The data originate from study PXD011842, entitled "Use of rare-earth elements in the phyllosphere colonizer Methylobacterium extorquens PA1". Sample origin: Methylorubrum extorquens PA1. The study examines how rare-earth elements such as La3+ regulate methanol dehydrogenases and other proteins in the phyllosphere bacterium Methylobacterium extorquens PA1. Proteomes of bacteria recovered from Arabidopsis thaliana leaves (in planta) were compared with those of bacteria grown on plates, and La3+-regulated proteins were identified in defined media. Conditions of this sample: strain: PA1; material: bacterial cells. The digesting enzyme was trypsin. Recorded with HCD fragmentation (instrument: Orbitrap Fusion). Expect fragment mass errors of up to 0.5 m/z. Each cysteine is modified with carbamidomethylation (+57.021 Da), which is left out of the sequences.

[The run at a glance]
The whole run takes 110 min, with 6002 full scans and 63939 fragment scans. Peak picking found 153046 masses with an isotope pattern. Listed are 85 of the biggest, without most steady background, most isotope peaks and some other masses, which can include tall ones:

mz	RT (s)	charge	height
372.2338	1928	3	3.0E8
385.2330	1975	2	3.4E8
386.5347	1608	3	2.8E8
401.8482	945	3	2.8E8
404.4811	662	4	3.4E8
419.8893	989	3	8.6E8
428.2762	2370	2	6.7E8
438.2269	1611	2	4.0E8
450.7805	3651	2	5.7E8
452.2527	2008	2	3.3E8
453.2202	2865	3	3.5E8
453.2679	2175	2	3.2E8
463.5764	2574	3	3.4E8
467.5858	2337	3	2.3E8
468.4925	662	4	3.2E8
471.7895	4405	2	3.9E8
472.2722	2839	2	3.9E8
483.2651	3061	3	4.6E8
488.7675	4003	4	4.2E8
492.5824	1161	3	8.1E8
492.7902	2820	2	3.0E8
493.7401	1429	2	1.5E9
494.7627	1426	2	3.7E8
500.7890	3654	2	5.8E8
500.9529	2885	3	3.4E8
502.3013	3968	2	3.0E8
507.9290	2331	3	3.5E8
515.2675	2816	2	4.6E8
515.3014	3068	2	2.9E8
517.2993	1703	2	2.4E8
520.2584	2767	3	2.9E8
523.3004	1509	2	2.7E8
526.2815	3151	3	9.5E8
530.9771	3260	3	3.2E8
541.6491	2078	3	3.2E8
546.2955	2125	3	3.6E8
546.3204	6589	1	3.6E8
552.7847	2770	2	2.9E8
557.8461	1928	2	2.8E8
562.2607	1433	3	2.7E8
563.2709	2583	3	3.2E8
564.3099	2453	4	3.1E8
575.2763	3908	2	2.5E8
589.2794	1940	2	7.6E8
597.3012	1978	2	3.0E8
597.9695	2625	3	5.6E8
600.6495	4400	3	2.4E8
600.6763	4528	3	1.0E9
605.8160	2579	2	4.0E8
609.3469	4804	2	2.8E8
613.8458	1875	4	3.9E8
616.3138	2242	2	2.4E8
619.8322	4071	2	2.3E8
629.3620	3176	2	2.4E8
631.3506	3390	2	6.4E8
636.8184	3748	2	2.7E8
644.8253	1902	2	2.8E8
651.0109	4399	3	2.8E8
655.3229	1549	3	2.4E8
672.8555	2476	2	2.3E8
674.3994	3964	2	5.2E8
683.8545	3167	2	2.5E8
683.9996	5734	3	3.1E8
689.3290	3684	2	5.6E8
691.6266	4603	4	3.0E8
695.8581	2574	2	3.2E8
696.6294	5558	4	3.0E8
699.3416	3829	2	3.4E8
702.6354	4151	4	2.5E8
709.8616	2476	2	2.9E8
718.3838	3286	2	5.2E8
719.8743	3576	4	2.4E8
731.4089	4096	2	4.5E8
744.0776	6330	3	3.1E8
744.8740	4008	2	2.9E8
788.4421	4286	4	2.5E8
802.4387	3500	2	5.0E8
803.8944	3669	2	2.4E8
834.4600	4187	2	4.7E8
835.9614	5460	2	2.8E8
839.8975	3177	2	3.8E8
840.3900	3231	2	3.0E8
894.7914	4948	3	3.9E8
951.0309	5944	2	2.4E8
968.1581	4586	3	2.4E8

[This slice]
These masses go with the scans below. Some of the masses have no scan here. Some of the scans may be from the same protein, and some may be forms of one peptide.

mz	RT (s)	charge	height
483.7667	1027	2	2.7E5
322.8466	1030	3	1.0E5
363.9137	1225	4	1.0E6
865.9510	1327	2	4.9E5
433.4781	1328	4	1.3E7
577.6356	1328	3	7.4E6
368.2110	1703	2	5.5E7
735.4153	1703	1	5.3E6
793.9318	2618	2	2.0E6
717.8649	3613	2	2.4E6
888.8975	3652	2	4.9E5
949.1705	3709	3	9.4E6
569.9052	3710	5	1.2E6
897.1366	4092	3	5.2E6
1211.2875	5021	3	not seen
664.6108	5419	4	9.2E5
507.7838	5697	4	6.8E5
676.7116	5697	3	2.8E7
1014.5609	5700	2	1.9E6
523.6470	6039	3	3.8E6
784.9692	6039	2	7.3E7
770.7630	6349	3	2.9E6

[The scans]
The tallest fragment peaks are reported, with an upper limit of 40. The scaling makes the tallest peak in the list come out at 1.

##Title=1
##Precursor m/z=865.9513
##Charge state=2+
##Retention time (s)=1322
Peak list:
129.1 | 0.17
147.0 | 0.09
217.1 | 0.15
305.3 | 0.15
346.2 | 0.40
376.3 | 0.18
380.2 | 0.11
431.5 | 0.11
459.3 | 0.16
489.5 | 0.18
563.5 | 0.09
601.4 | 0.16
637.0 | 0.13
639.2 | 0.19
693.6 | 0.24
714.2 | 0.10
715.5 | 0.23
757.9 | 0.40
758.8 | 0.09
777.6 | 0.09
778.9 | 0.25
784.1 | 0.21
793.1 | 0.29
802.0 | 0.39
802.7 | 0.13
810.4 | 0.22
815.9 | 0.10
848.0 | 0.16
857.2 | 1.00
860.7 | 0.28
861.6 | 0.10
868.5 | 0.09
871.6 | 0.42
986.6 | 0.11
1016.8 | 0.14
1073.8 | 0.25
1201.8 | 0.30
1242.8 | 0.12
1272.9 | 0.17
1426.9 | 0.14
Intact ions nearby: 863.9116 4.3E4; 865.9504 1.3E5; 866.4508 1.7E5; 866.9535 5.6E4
Ions assigned: [(305.3, "y3"), (376.3, "y4"), (489.5, "y5"), (715.5, "y7"), (871.6, "y8"), (986.6, "y9"), (1073.8, "y10"), (1201.8, "y11"), (1272.9, "y12"), (637.0, "y12(2+)"), (693.6, "y13(2+)"), (757.9, "y14(2+)"), (217.1, "b2"), (346.2, "b3"), (459.3, "b4"), (1242.8, "b11"), (1426.9, "b13"), (714.2, "b13(2+)"), (793.1, "b15(2+)"), (601.4, "y6-NH3 or y11(2+)"), (857.2, "p-H2O(2+)")]
Candidate: SEEIAKSDRPELASAK
Confidence in the match: confident, 99%
Source protein: Electron transfer flavoprotein subunit alpha (Mchl_1823, B7KV15, Methylorubrum extorquens)

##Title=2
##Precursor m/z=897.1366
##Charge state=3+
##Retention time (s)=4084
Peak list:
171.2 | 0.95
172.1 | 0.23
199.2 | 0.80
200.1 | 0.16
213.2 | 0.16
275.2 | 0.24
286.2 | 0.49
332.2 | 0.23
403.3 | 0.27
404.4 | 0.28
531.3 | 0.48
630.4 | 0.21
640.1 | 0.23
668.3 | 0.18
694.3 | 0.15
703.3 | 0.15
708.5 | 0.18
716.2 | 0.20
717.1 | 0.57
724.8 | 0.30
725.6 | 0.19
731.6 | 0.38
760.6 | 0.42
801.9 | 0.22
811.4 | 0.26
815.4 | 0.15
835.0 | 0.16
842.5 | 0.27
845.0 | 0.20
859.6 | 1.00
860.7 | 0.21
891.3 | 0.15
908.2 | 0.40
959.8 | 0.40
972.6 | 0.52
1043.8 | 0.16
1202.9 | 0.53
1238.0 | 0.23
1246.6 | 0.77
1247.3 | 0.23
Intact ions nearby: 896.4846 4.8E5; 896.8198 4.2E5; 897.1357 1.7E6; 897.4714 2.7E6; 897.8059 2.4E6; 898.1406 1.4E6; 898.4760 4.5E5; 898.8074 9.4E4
Ions assigned: [(275.2, "y3"), (332.2, "y4"), (403.3, "y5"), (531.3, "y6"), (630.4, "y7"), (972.6, "y10"), (724.8, "y15(2+)"), (908.2, "y18(2+)"), (1202.9, "y23(2+)"), (1246.6, "y24(2+)"), (199.2, "b2"), (286.2, "b3"), (842.5, "y9-NH3"), (716.2, "y15-H2O(2+)"), (171.2, "a2"), (731.6, "y8 or y21(3+)"), (859.6, "b16(2+) or y9"), (891.3, "p-H2O(3+)")]
Candidate: VVSPDTFERPIYAGNAIQTVQAGAGK
Confidence in the match: confident, 99%
Source protein: Electron transfer flavoprotein subunit alpha (Mchl_1823, B7KV15, Methylorubrum extorquens)

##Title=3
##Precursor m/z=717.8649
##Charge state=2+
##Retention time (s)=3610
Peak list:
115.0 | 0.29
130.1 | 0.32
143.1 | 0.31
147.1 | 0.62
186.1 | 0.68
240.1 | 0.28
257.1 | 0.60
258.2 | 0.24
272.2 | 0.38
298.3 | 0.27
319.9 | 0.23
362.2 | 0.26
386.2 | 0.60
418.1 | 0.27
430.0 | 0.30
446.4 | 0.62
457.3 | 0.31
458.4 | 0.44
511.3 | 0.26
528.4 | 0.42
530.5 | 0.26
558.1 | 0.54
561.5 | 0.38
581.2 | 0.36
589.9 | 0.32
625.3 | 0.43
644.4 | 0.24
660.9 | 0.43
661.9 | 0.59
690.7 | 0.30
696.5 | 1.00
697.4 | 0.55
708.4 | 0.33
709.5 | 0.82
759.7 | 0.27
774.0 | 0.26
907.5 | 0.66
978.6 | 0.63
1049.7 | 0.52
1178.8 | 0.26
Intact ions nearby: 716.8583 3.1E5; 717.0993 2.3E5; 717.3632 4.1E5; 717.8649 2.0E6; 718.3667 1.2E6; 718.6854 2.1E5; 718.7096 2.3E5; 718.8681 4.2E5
Ions assigned: [(147.1, "y1"), (446.4, "y4"), (561.5, "y5"), (708.4, "y6"), (907.5, "y8"), (978.6, "y9"), (1049.7, "y10"), (1178.8, "y11"), (589.9, "y11(2+)"), (625.3, "y12(2+)"), (660.9, "y13(2+)"), (115.0, "b1"), (186.1, "b2"), (257.1, "b3"), (386.2, "b4"), (457.3, "b5"), (528.4, "b6"), (511.3, "b6-NH3")]
Candidate: [Carbamyl]-AAAEAAAKFDGIEK
Confidence in the match: probable, 90%
Source protein: Electron transfer flavoprotein subunit alpha (Mchl_1823, B7KV15, Methylorubrum extorquens)

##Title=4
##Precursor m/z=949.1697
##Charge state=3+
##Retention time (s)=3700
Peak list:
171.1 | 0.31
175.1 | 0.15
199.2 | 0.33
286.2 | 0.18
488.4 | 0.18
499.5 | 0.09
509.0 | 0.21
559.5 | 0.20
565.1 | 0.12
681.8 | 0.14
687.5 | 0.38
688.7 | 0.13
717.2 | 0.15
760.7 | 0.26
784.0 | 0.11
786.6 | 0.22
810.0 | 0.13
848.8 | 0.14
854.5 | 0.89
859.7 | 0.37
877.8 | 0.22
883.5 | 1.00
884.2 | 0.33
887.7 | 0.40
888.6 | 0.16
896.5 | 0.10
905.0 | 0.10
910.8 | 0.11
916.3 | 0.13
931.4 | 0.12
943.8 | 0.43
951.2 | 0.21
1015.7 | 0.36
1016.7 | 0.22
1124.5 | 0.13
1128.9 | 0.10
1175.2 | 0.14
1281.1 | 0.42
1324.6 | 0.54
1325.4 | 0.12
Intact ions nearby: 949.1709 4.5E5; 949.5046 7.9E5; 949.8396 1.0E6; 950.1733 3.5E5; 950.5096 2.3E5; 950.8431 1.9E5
Against scan 2, the neutral mass is about 156.10 Da heavier. Recurring here: that scan's b2 and b3. Moved by the same mass: scan 2's y4 to 488.4 (y5 here), y5 to 559.5 (y6 here), y6 to 687.5 (y7 here), y7 to 786.6 (y8 here), y10 to 1128.9 (y11 here).
Ions assigned: [(175.1, "y1"), (488.4, "y5"), (559.5, "y6"), (687.5, "y7"), (786.6, "y8"), (887.7, "y9"), (1015.7, "y10"), (1128.9, "y11"), (1124.5, "y21(2+)"), (1281.1, "y24(2+)"), (854.5, "y24(3+)"), (1324.6, "y25(2+)"), (883.5, "y25(3+)"), (199.2, "b2"), (286.2, "b3"), (565.1, "b10(2+) or y11(2+)"), (859.7, "y17(2+) or b16(2+)"), (916.3, "b17(2+) or y26(3+)"), (688.7, "y7 iso1"), (888.6, "y9 iso1"), (1016.7, "y10 iso1")]
Candidate: VVSPDTFERPIYAGNAIQTVQAGAGKR
Confidence in the match: probable, 90%
Source protein: Electron transfer flavoprotein subunit alpha (Mchl_1823, B7KV15, Methylorubrum extorquens)

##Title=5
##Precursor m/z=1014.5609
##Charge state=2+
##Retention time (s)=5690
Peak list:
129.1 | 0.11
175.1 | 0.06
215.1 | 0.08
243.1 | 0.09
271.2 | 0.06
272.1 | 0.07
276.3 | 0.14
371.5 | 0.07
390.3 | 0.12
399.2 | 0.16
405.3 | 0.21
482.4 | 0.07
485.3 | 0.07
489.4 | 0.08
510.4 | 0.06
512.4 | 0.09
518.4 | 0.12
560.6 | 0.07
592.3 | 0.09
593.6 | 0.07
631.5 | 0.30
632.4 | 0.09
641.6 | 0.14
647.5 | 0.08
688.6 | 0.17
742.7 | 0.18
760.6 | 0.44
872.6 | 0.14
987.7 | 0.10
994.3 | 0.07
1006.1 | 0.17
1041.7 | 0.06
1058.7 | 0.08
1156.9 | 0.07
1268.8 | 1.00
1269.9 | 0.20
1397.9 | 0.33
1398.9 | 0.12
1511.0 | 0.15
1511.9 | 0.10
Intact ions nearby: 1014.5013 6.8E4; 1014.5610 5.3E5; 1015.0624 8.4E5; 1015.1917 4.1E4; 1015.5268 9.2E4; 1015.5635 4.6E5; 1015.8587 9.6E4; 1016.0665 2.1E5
Ions assigned: [(175.1, "y1"), (390.3, "y4"), (489.4, "y5"), (560.6, "y6"), (688.6, "y8"), (872.6, "y10"), (987.7, "y11"), (1058.7, "y12"), (1268.8, "y14"), (1397.9, "y15"), (1511.0, "y16"), (276.3, "b2"), (405.3, "b3"), (518.4, "b4"), (760.6, "b6"), (1156.9, "b10"), (485.3, "y11-H2O(2+)"), (742.7, "b6-H2O"), (631.5, "y7 or b5"), (1269.9, "y14 iso1"), (1398.9, "y15 iso1"), (1511.9, "y16 iso1")]
Candidate: FKELIEPLADALGAAVGASR
Confidence in the match: confident, 99%
Source protein: Electron transfer flavoprotein subunit alpha (Mchl_1823, B7KV15, Methylorubrum extorquens)

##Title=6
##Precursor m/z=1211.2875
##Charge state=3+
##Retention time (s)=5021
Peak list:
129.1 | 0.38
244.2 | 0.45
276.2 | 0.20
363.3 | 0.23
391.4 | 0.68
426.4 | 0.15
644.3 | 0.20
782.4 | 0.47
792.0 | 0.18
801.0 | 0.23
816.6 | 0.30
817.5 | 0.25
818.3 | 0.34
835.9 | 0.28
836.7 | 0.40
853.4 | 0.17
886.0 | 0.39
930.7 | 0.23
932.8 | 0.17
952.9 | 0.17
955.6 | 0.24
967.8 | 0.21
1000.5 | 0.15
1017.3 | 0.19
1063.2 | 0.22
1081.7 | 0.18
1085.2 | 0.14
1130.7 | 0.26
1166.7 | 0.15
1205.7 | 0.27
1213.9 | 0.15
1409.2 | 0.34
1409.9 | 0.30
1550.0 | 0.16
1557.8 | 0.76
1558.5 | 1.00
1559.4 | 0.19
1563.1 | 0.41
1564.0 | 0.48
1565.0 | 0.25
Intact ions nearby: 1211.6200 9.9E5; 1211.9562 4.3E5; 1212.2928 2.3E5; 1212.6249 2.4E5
Ions assigned: [(967.8, "y8"), (1166.7, "y11"), (1563.1, "y15"), (782.4, "y15(2+)"), (1017.3, "y21(2+)"), (1409.2, "y30(2+)"), (1130.7, "y35(3+)"), (244.2, "b3"), (391.4, "b4"), (816.6, "b8"), (644.3, "b14(2+)"), (129.1, "y1-H2O"), (955.6, "b21-H2O(2+)"), (363.3, "a4"), (853.4, "y17(2+) or y27-H2O(3+)"), (1081.7, "y22(2+) or y34(3+)"), (1205.7, "p-H2O(3+)"), (1564.0, "y15 iso1")]
Candidate: TAAFKPAEPGSASAAIEAVSAAAPDALGAAYKSEEIAK
Confidence in the match: probable, 90%
Source protein: Electron transfer flavoprotein subunit alpha (Mchl_1823, B7KV15, Methylorubrum extorquens)

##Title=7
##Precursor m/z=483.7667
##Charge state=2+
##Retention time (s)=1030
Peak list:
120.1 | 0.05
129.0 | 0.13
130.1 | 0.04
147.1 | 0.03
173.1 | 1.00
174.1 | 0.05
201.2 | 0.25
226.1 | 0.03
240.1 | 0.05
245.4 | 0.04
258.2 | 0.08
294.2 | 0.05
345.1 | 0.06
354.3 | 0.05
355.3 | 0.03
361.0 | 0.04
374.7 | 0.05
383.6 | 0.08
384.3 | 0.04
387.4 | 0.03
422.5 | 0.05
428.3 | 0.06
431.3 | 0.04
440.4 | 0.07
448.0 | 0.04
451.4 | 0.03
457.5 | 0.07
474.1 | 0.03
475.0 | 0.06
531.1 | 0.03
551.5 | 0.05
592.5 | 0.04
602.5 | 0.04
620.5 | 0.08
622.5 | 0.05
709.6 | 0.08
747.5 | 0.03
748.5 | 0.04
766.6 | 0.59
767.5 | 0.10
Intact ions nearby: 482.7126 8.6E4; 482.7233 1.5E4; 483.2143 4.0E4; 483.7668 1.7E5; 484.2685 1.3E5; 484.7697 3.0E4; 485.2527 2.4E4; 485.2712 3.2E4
Ions assigned: [(147.1, "y1"), (294.2, "y2"), (422.5, "y3"), (551.5, "y4"), (622.5, "y5"), (709.6, "y6"), (766.6, "y7"), (383.6, "y7(2+)"), (201.2, "b2"), (258.2, "b3"), (129.0, "y1-H2O"), (748.5, "y7-H2O"), (240.1, "b3-H2O"), (173.1, "a2"), (120.1, "imm(F)"), (767.5, "y7 iso1")]
Candidate: SLGSAEKFK
Confidence in the match: confident, 99%
Source protein: Electron transfer flavoprotein subunit alpha (Mchl_1823, B7KV15, Methylorubrum extorquens)

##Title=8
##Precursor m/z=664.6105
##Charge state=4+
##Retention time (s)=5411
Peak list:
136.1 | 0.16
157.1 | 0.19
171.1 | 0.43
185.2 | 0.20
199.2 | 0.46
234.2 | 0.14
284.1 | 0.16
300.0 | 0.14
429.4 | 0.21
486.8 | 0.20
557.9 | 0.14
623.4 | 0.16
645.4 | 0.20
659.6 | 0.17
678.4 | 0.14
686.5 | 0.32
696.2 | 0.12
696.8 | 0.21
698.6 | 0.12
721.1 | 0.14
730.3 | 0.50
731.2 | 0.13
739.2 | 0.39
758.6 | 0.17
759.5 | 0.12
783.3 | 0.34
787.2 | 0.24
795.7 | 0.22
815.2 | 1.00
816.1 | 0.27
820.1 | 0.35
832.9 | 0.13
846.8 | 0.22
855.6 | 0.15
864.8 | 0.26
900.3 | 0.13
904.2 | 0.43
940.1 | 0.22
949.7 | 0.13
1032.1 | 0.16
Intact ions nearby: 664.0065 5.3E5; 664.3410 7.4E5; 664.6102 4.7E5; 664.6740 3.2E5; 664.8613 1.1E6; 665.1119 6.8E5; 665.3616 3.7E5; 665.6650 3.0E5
Ions assigned: [(234.2, "y2"), (686.5, "y13(2+)"), (730.3, "y14(2+)"), (815.2, "y16(2+)"), (864.8, "y17(2+)"), (900.3, "y18(2+)"), (949.7, "y19(2+)"), (820.1, "y24(3+)"), (199.2, "b2"), (758.6, "b7"), (721.1, "y14-H2O(2+)"), (855.6, "y17-H2O(2+)"), (171.1, "a2"), (136.1, "imm(Y)")]
Candidate: VVAPDLYVAVGISGAIQHLAGM[Oxidation]KDSK
Confidence in the match: probable, 90%
Source protein: Electron transfer flavoprotein subunit alpha (Mchl_1823, B7KV15, Methylorubrum extorquens)

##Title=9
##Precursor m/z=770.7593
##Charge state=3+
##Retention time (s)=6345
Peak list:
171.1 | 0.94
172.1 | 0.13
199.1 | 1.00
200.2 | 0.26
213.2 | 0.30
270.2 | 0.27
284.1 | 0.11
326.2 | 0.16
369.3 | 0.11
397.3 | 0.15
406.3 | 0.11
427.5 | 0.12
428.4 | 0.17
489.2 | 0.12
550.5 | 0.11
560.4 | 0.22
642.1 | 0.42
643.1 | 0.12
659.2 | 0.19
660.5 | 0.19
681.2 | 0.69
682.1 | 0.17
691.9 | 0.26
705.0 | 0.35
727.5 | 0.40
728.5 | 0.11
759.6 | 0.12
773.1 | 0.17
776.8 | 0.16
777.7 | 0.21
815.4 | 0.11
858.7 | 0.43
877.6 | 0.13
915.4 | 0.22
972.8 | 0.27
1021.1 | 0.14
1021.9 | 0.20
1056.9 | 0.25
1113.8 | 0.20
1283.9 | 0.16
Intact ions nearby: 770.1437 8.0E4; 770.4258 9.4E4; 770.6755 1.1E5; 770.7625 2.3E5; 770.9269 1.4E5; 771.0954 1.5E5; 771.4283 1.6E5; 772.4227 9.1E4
Relative to scan 8, this peptide measures about 345.16 Da lighter. The peaks in common include scan 8's b2. Shifted by that mass, divided by the ion's charge: that scan's y17(2+) to 691.9 (y14(2+) here), y18(2+) to 727.5 (y15(2+) here), y19(2+) to 776.8 (y16(2+) here), y24(3+) to 705.0 (y21(3+) here).
Ions assigned: [(406.3, "y4"), (1113.8, "y11"), (1283.9, "y13"), (691.9, "y14(2+)"), (727.5, "y15(2+)"), (776.8, "y16(2+)"), (858.7, "y17(2+)"), (915.4, "y18(2+)"), (972.8, "y19(2+)"), (1021.1, "y20(2+)"), (681.2, "y20(3+)"), (1056.9, "y21(2+)"), (705.0, "y21(3+)"), (199.1, "b2"), (270.2, "b3"), (171.1, "a2")]
Candidate: VVAPDLYVAVGISGAIQ[Deamidated]HLAGMK
Confidence in the match: probable, 85%
Source protein: Electron transfer flavoprotein subunit alpha (Mchl_1823, B7KV15, Methylorubrum extorquens)

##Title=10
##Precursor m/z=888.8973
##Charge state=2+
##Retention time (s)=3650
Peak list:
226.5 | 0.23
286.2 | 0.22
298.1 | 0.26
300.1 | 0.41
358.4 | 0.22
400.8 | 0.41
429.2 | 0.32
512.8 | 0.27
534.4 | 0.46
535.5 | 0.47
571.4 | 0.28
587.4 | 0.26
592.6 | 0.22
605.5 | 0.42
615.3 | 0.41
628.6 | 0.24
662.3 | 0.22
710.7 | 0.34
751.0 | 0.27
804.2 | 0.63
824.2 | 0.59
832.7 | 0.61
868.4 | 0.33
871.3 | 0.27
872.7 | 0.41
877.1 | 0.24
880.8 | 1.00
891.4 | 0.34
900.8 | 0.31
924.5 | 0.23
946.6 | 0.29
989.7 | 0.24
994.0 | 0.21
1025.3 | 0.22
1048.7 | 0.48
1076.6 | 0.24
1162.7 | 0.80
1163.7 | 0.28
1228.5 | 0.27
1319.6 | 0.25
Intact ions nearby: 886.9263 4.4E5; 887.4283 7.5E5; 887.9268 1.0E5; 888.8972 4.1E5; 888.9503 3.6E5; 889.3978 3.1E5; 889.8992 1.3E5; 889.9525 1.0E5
Ions assigned: [(946.6, "y9"), (1162.7, "y11"), (300.1, "b3"), (429.2, "b4"), (615.3, "b5"), (587.4, "a5"), (1163.7, "y11 iso1")]
Candidate: MPAEWSEGLENASEAR
Confidence in the match: probable, 90%
Source protein: Deoxyguanosinetriphosphate triphosphohydrolase-like protein (KEC54_18665, A0AAX3WD67, Methylorubrum extorquens)

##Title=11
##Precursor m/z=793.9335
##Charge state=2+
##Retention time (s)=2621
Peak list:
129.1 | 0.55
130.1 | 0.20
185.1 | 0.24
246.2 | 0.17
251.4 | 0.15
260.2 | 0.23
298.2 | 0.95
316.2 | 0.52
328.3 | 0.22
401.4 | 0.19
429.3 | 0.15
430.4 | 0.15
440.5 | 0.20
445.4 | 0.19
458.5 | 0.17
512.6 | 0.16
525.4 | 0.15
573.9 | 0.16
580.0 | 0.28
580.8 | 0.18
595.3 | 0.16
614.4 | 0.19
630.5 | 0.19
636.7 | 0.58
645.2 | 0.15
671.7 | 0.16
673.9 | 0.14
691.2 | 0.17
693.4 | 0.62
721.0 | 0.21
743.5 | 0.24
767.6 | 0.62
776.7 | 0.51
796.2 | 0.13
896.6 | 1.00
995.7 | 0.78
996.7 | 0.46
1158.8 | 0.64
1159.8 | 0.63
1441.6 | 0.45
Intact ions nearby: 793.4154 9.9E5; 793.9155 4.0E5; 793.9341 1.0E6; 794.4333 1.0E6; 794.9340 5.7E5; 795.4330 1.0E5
Ions assigned: [(260.2, "y2"), (445.4, "y4"), (630.5, "y6"), (767.6, "y7"), (896.6, "y8"), (995.7, "y9"), (1158.8, "y10"), (580.0, "y10(2+)"), (636.7, "y11(2+)"), (743.5, "y13(2+)"), (316.2, "b3"), (429.3, "b4"), (721.0, "b13(2+)"), (129.1, "y1-H2O"), (185.1, "b2-H2O"), (298.2, "b3-H2O"), (401.4, "a4"), (996.7, "y9 iso1")]
Candidate: TTLLYVEHANGQIK
Confidence in the match: confident, 99%
Source protein: Electron transfer flavoprotein subunit alpha (Mchl_1823, B7KV15, Methylorubrum extorquens)

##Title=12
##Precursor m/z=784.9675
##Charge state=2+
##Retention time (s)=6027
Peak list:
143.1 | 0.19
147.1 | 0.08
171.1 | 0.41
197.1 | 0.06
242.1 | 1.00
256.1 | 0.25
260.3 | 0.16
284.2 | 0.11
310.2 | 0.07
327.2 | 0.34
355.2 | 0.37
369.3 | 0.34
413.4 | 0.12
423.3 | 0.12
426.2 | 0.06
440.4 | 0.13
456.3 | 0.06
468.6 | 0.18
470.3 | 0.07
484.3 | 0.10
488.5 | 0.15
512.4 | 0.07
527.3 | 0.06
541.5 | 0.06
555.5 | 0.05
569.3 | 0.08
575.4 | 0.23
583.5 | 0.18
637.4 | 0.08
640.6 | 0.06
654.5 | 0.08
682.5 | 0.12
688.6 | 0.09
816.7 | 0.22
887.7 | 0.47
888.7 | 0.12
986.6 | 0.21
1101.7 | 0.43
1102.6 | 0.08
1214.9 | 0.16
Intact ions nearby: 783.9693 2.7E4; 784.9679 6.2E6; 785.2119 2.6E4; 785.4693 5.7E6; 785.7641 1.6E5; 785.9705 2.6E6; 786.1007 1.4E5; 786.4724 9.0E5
Ions assigned: [(147.1, "y1"), (260.3, "y2"), (488.5, "y4"), (575.4, "y5"), (688.6, "y6"), (816.7, "y7"), (887.7, "y8"), (986.6, "y9"), (1101.7, "y10"), (1214.9, "y11"), (171.1, "b2"), (242.1, "b3"), (355.2, "b4"), (468.6, "b5"), (583.5, "b6"), (682.5, "b7"), (470.3, "y4-H2O"), (143.1, "a2"), (327.2, "a4"), (440.4, "a5"), (555.5, "a6"), (654.5, "a7"), (888.7, "y8 iso1"), (1102.6, "y10 iso1")]
Candidate: VAALLDVAQISDIIK
Confidence in the match: confident, 99%
Source protein: Electron transfer flavoprotein subunit alpha (Mchl_1823, B7KV15, Methylorubrum extorquens)

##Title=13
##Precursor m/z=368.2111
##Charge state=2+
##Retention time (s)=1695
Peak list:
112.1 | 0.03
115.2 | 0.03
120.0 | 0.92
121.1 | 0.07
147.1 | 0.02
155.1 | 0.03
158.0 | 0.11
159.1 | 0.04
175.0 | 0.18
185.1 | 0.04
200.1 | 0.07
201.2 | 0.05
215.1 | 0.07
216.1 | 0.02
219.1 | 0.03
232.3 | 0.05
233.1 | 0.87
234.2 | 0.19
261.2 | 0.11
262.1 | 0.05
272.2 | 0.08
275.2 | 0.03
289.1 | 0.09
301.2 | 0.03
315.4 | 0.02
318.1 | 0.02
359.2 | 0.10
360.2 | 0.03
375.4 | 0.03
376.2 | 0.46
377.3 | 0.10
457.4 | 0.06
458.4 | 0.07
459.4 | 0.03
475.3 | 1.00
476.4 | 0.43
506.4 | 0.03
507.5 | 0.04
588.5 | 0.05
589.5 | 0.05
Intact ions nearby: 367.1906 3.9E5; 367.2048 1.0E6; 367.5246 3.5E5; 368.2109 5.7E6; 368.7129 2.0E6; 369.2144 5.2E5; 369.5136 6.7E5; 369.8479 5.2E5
Ions assigned: [(175.0, "y1"), (232.3, "y2"), (289.1, "y3"), (376.2, "y4"), (475.3, "y5"), (588.5, "y6"), (261.2, "b2"), (158.0, "y1-NH3"), (215.1, "y2-NH3"), (272.2, "y3-NH3"), (457.4, "y5-H2O"), (233.1, "a2"), (377.3, "y4 iso1"), (476.4, "y5 iso1")]
Candidate: FIVSGGR
Confidence in the match: confident, 99%
Source protein: Electron transfer flavoprotein subunit alpha (Mchl_1823, B7KV15, Methylorubrum extorquens)

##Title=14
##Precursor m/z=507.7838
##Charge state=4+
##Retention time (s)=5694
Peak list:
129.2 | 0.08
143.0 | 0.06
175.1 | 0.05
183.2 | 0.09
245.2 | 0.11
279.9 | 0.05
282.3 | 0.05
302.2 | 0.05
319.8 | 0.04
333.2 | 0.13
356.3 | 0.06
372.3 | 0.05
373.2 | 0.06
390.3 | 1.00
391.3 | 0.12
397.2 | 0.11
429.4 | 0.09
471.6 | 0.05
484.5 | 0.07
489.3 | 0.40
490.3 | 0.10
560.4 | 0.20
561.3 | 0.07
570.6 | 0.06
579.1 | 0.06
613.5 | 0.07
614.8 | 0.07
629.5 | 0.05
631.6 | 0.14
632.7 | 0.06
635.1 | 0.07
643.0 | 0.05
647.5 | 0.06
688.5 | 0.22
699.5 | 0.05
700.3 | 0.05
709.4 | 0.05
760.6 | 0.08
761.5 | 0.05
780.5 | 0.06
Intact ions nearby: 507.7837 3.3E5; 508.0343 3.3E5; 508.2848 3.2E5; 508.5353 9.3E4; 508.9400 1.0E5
The same neutral mass as scan 5, in a different charge state and at about the same time. The peaks in common include that scan's b6, y1, y4, y5, y6 and y8.
Ions assigned: [(175.1, "y1"), (333.2, "y3"), (390.3, "y4"), (489.3, "y5"), (560.4, "y6"), (688.5, "y8"), (635.1, "y14(2+)"), (760.6, "b6"), (429.4, "b7(2+)"), (579.1, "b10(2+)"), (372.3, "y4-H2O"), (245.2, "y2-NH3 or y5(2+)"), (631.6, "y7 or b5"), (391.3, "y4 iso1"), (490.3, "y5 iso1"), (561.3, "y6 iso1")]
Candidate: FKELIEPLADALGAAVGASR
Confidence in the match: confident, 99%
Source protein: Electron transfer flavoprotein subunit alpha (Mchl_1823, B7KV15, Methylorubrum extorquens)

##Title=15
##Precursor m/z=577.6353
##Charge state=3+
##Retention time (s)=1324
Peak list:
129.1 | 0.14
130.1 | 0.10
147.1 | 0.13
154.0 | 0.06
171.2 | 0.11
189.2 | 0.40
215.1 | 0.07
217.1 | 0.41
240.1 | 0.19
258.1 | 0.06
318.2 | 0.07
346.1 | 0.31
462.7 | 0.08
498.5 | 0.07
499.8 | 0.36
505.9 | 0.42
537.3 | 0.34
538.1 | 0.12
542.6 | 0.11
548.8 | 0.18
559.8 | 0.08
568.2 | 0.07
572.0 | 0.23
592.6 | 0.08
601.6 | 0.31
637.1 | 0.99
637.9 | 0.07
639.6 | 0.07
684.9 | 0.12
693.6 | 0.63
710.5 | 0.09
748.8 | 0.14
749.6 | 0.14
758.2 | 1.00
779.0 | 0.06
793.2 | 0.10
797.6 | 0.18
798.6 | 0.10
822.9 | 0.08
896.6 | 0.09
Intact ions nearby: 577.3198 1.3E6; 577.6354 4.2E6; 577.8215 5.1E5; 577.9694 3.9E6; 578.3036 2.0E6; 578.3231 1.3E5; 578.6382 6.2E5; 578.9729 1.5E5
The same neutral mass as scan 1, at another charge and at about the same time. The peaks in common include scan 1's b2, b3, b15(2+), y12(2+), y13(2+) and y14(2+).
Ions assigned: [(147.1, "y1"), (537.3, "y10(2+)"), (601.6, "y11(2+)"), (637.1, "y12(2+)"), (693.6, "y13(2+)"), (462.7, "y13(3+)"), (758.2, "y14(2+)"), (505.9, "y14(3+)"), (822.9, "y15(2+)"), (217.1, "b2"), (346.1, "b3"), (793.2, "b15(2+)"), (129.1, "y1-H2O"), (592.6, "y11-H2O(2+)"), (189.2, "a2"), (318.2, "a3"), (684.9, "y13-NH3(2+) or y13-H2O(2+)"), (572.0, "p-H2O(3+)")]
Candidate: SEEIAKSDRPELASAK
Confidence in the match: probable, 90%
Source protein: Electron transfer flavoprotein subunit alpha (Mchl_1823, B7KV15, Methylorubrum extorquens)

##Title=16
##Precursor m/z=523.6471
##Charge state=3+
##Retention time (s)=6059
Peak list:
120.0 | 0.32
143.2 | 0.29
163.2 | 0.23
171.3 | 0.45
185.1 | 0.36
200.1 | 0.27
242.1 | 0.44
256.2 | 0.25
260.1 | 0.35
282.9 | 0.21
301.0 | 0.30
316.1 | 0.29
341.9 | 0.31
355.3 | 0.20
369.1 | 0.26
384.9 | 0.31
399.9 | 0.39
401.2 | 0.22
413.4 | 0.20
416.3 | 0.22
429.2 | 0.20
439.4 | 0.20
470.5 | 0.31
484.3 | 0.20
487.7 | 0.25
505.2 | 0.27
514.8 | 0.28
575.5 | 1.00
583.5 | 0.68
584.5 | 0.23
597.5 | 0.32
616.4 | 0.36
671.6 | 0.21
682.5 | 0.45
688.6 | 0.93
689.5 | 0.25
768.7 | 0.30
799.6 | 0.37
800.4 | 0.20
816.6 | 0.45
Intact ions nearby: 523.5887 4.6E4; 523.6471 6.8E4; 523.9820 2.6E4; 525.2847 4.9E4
Same neutral mass as scan 12, at another charge. The peaks in common include scan 12's b3, b4, b6, b7, y2, y5, y6 and y7.
Ions assigned: [(260.1, "y2"), (575.5, "y5"), (688.6, "y6"), (816.6, "y7"), (171.3, "b2"), (242.1, "b3"), (355.3, "b4"), (583.5, "b6"), (682.5, "b7"), (341.9, "b7(2+)"), (143.2, "a2"), (584.5, "b6 iso1"), (689.5, "y6 iso1")]
Candidate: VAALLDVAQISDIIK
Confidence in the match: confident, 99%
Source protein: Electron transfer flavoprotein subunit alpha (Mchl_1823, B7KV15, Methylorubrum extorquens)

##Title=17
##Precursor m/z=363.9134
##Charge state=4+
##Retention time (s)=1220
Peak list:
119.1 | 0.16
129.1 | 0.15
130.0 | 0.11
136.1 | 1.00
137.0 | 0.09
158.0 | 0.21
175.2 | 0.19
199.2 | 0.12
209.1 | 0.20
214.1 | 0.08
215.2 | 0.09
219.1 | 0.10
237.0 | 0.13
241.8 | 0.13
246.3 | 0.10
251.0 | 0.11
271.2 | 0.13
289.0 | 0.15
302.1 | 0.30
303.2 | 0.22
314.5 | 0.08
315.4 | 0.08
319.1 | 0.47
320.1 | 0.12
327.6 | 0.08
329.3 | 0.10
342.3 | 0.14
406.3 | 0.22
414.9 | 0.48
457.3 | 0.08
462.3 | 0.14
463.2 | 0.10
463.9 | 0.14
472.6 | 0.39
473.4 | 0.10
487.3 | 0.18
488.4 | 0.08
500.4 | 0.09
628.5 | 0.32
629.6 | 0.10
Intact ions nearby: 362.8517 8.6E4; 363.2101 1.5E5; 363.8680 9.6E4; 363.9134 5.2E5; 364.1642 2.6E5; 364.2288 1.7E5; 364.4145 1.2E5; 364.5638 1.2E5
Ions assigned: no ion series assigned
Candidate: no peptide assigned

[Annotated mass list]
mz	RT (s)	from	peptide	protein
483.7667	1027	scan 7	SLGSAEKFK	Electron transfer flavoprotein subunit alpha (B7KV15)
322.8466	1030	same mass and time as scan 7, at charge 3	SLGSAEKFK	Electron transfer flavoprotein subunit alpha (B7KV15)
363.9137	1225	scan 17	unknown	-
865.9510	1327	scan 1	SEEIAKSDRPELASAK	Electron transfer flavoprotein subunit alpha (B7KV15)
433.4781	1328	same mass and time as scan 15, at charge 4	SEEIAKSDRPELASAK	Electron transfer flavoprotein subunit alpha (B7KV15)
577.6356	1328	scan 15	SEEIAKSDRPELASAK	Electron transfer flavoprotein subunit alpha (B7KV15)
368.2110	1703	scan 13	FIVSGGR	Electron transfer flavoprotein subunit alpha (B7KV15)
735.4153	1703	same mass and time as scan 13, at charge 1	FIVSGGR	Electron transfer flavoprotein subunit alpha (B7KV15)
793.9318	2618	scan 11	TTLLYVEHANGQIK	Electron transfer flavoprotein subunit alpha (B7KV15)
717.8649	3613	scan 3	[Carbamyl]-AAAEAAAKFDGIEK	Electron transfer flavoprotein subunit alpha (B7KV15)
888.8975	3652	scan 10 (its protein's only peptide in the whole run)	MPAEWSEGLENASEAR	Deoxyguanosinetriphosphate triphosphohydrolase-like protein (A0AAX3WD67) (rests on one peptide)
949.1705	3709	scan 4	VVSPDTFERPIYAGNAIQTVQAGAGKR	Electron transfer flavoprotein subunit alpha (B7KV15)
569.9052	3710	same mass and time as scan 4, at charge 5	VVSPDTFERPIYAGNAIQTVQAGAGKR	Electron transfer flavoprotein subunit alpha (B7KV15)
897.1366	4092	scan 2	VVSPDTFERPIYAGNAIQTVQAGAGK	Electron transfer flavoprotein subunit alpha (B7KV15)
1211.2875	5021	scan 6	TAAFKPAEPGSASAAIEAVSAAAPDALGAAYKSEEIAK	Electron transfer flavoprotein subunit alpha (B7KV15)
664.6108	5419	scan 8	VVAPDLYVAVGISGAIQHLAGM[Oxidation]KDSK	Electron transfer flavoprotein subunit alpha (B7KV15)
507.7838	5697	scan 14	FKELIEPLADALGAAVGASR	Electron transfer flavoprotein subunit alpha (B7KV15)
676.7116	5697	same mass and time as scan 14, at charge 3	FKELIEPLADALGAAVGASR	Electron transfer flavoprotein subunit alpha (B7KV15)
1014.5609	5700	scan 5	FKELIEPLADALGAAVGASR	Electron transfer flavoprotein subunit alpha (B7KV15)
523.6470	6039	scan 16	VAALLDVAQISDIIK	Electron transfer flavoprotein subunit alpha (B7KV15)
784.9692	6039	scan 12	VAALLDVAQISDIIK	Electron transfer flavoprotein subunit alpha (B7KV15)
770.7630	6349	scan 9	VVAPDLYVAVGISGAIQ[Deamidated]HLAGMK	Electron transfer flavoprotein subunit alpha (B7KV15)

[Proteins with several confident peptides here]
- Scans 1, 2, 3, 4, 5, 6, 7, 8, 9, 11, 12, 13, 14, 15 and 16: 12 peptides of Electron transfer flavoprotein subunit alpha (Mchl_1823, B7KV15, Methylorubrum extorquens). These scans cover residues 2-15, 43-56, 102-143, 149-230 and 250-275 of its 317 residues.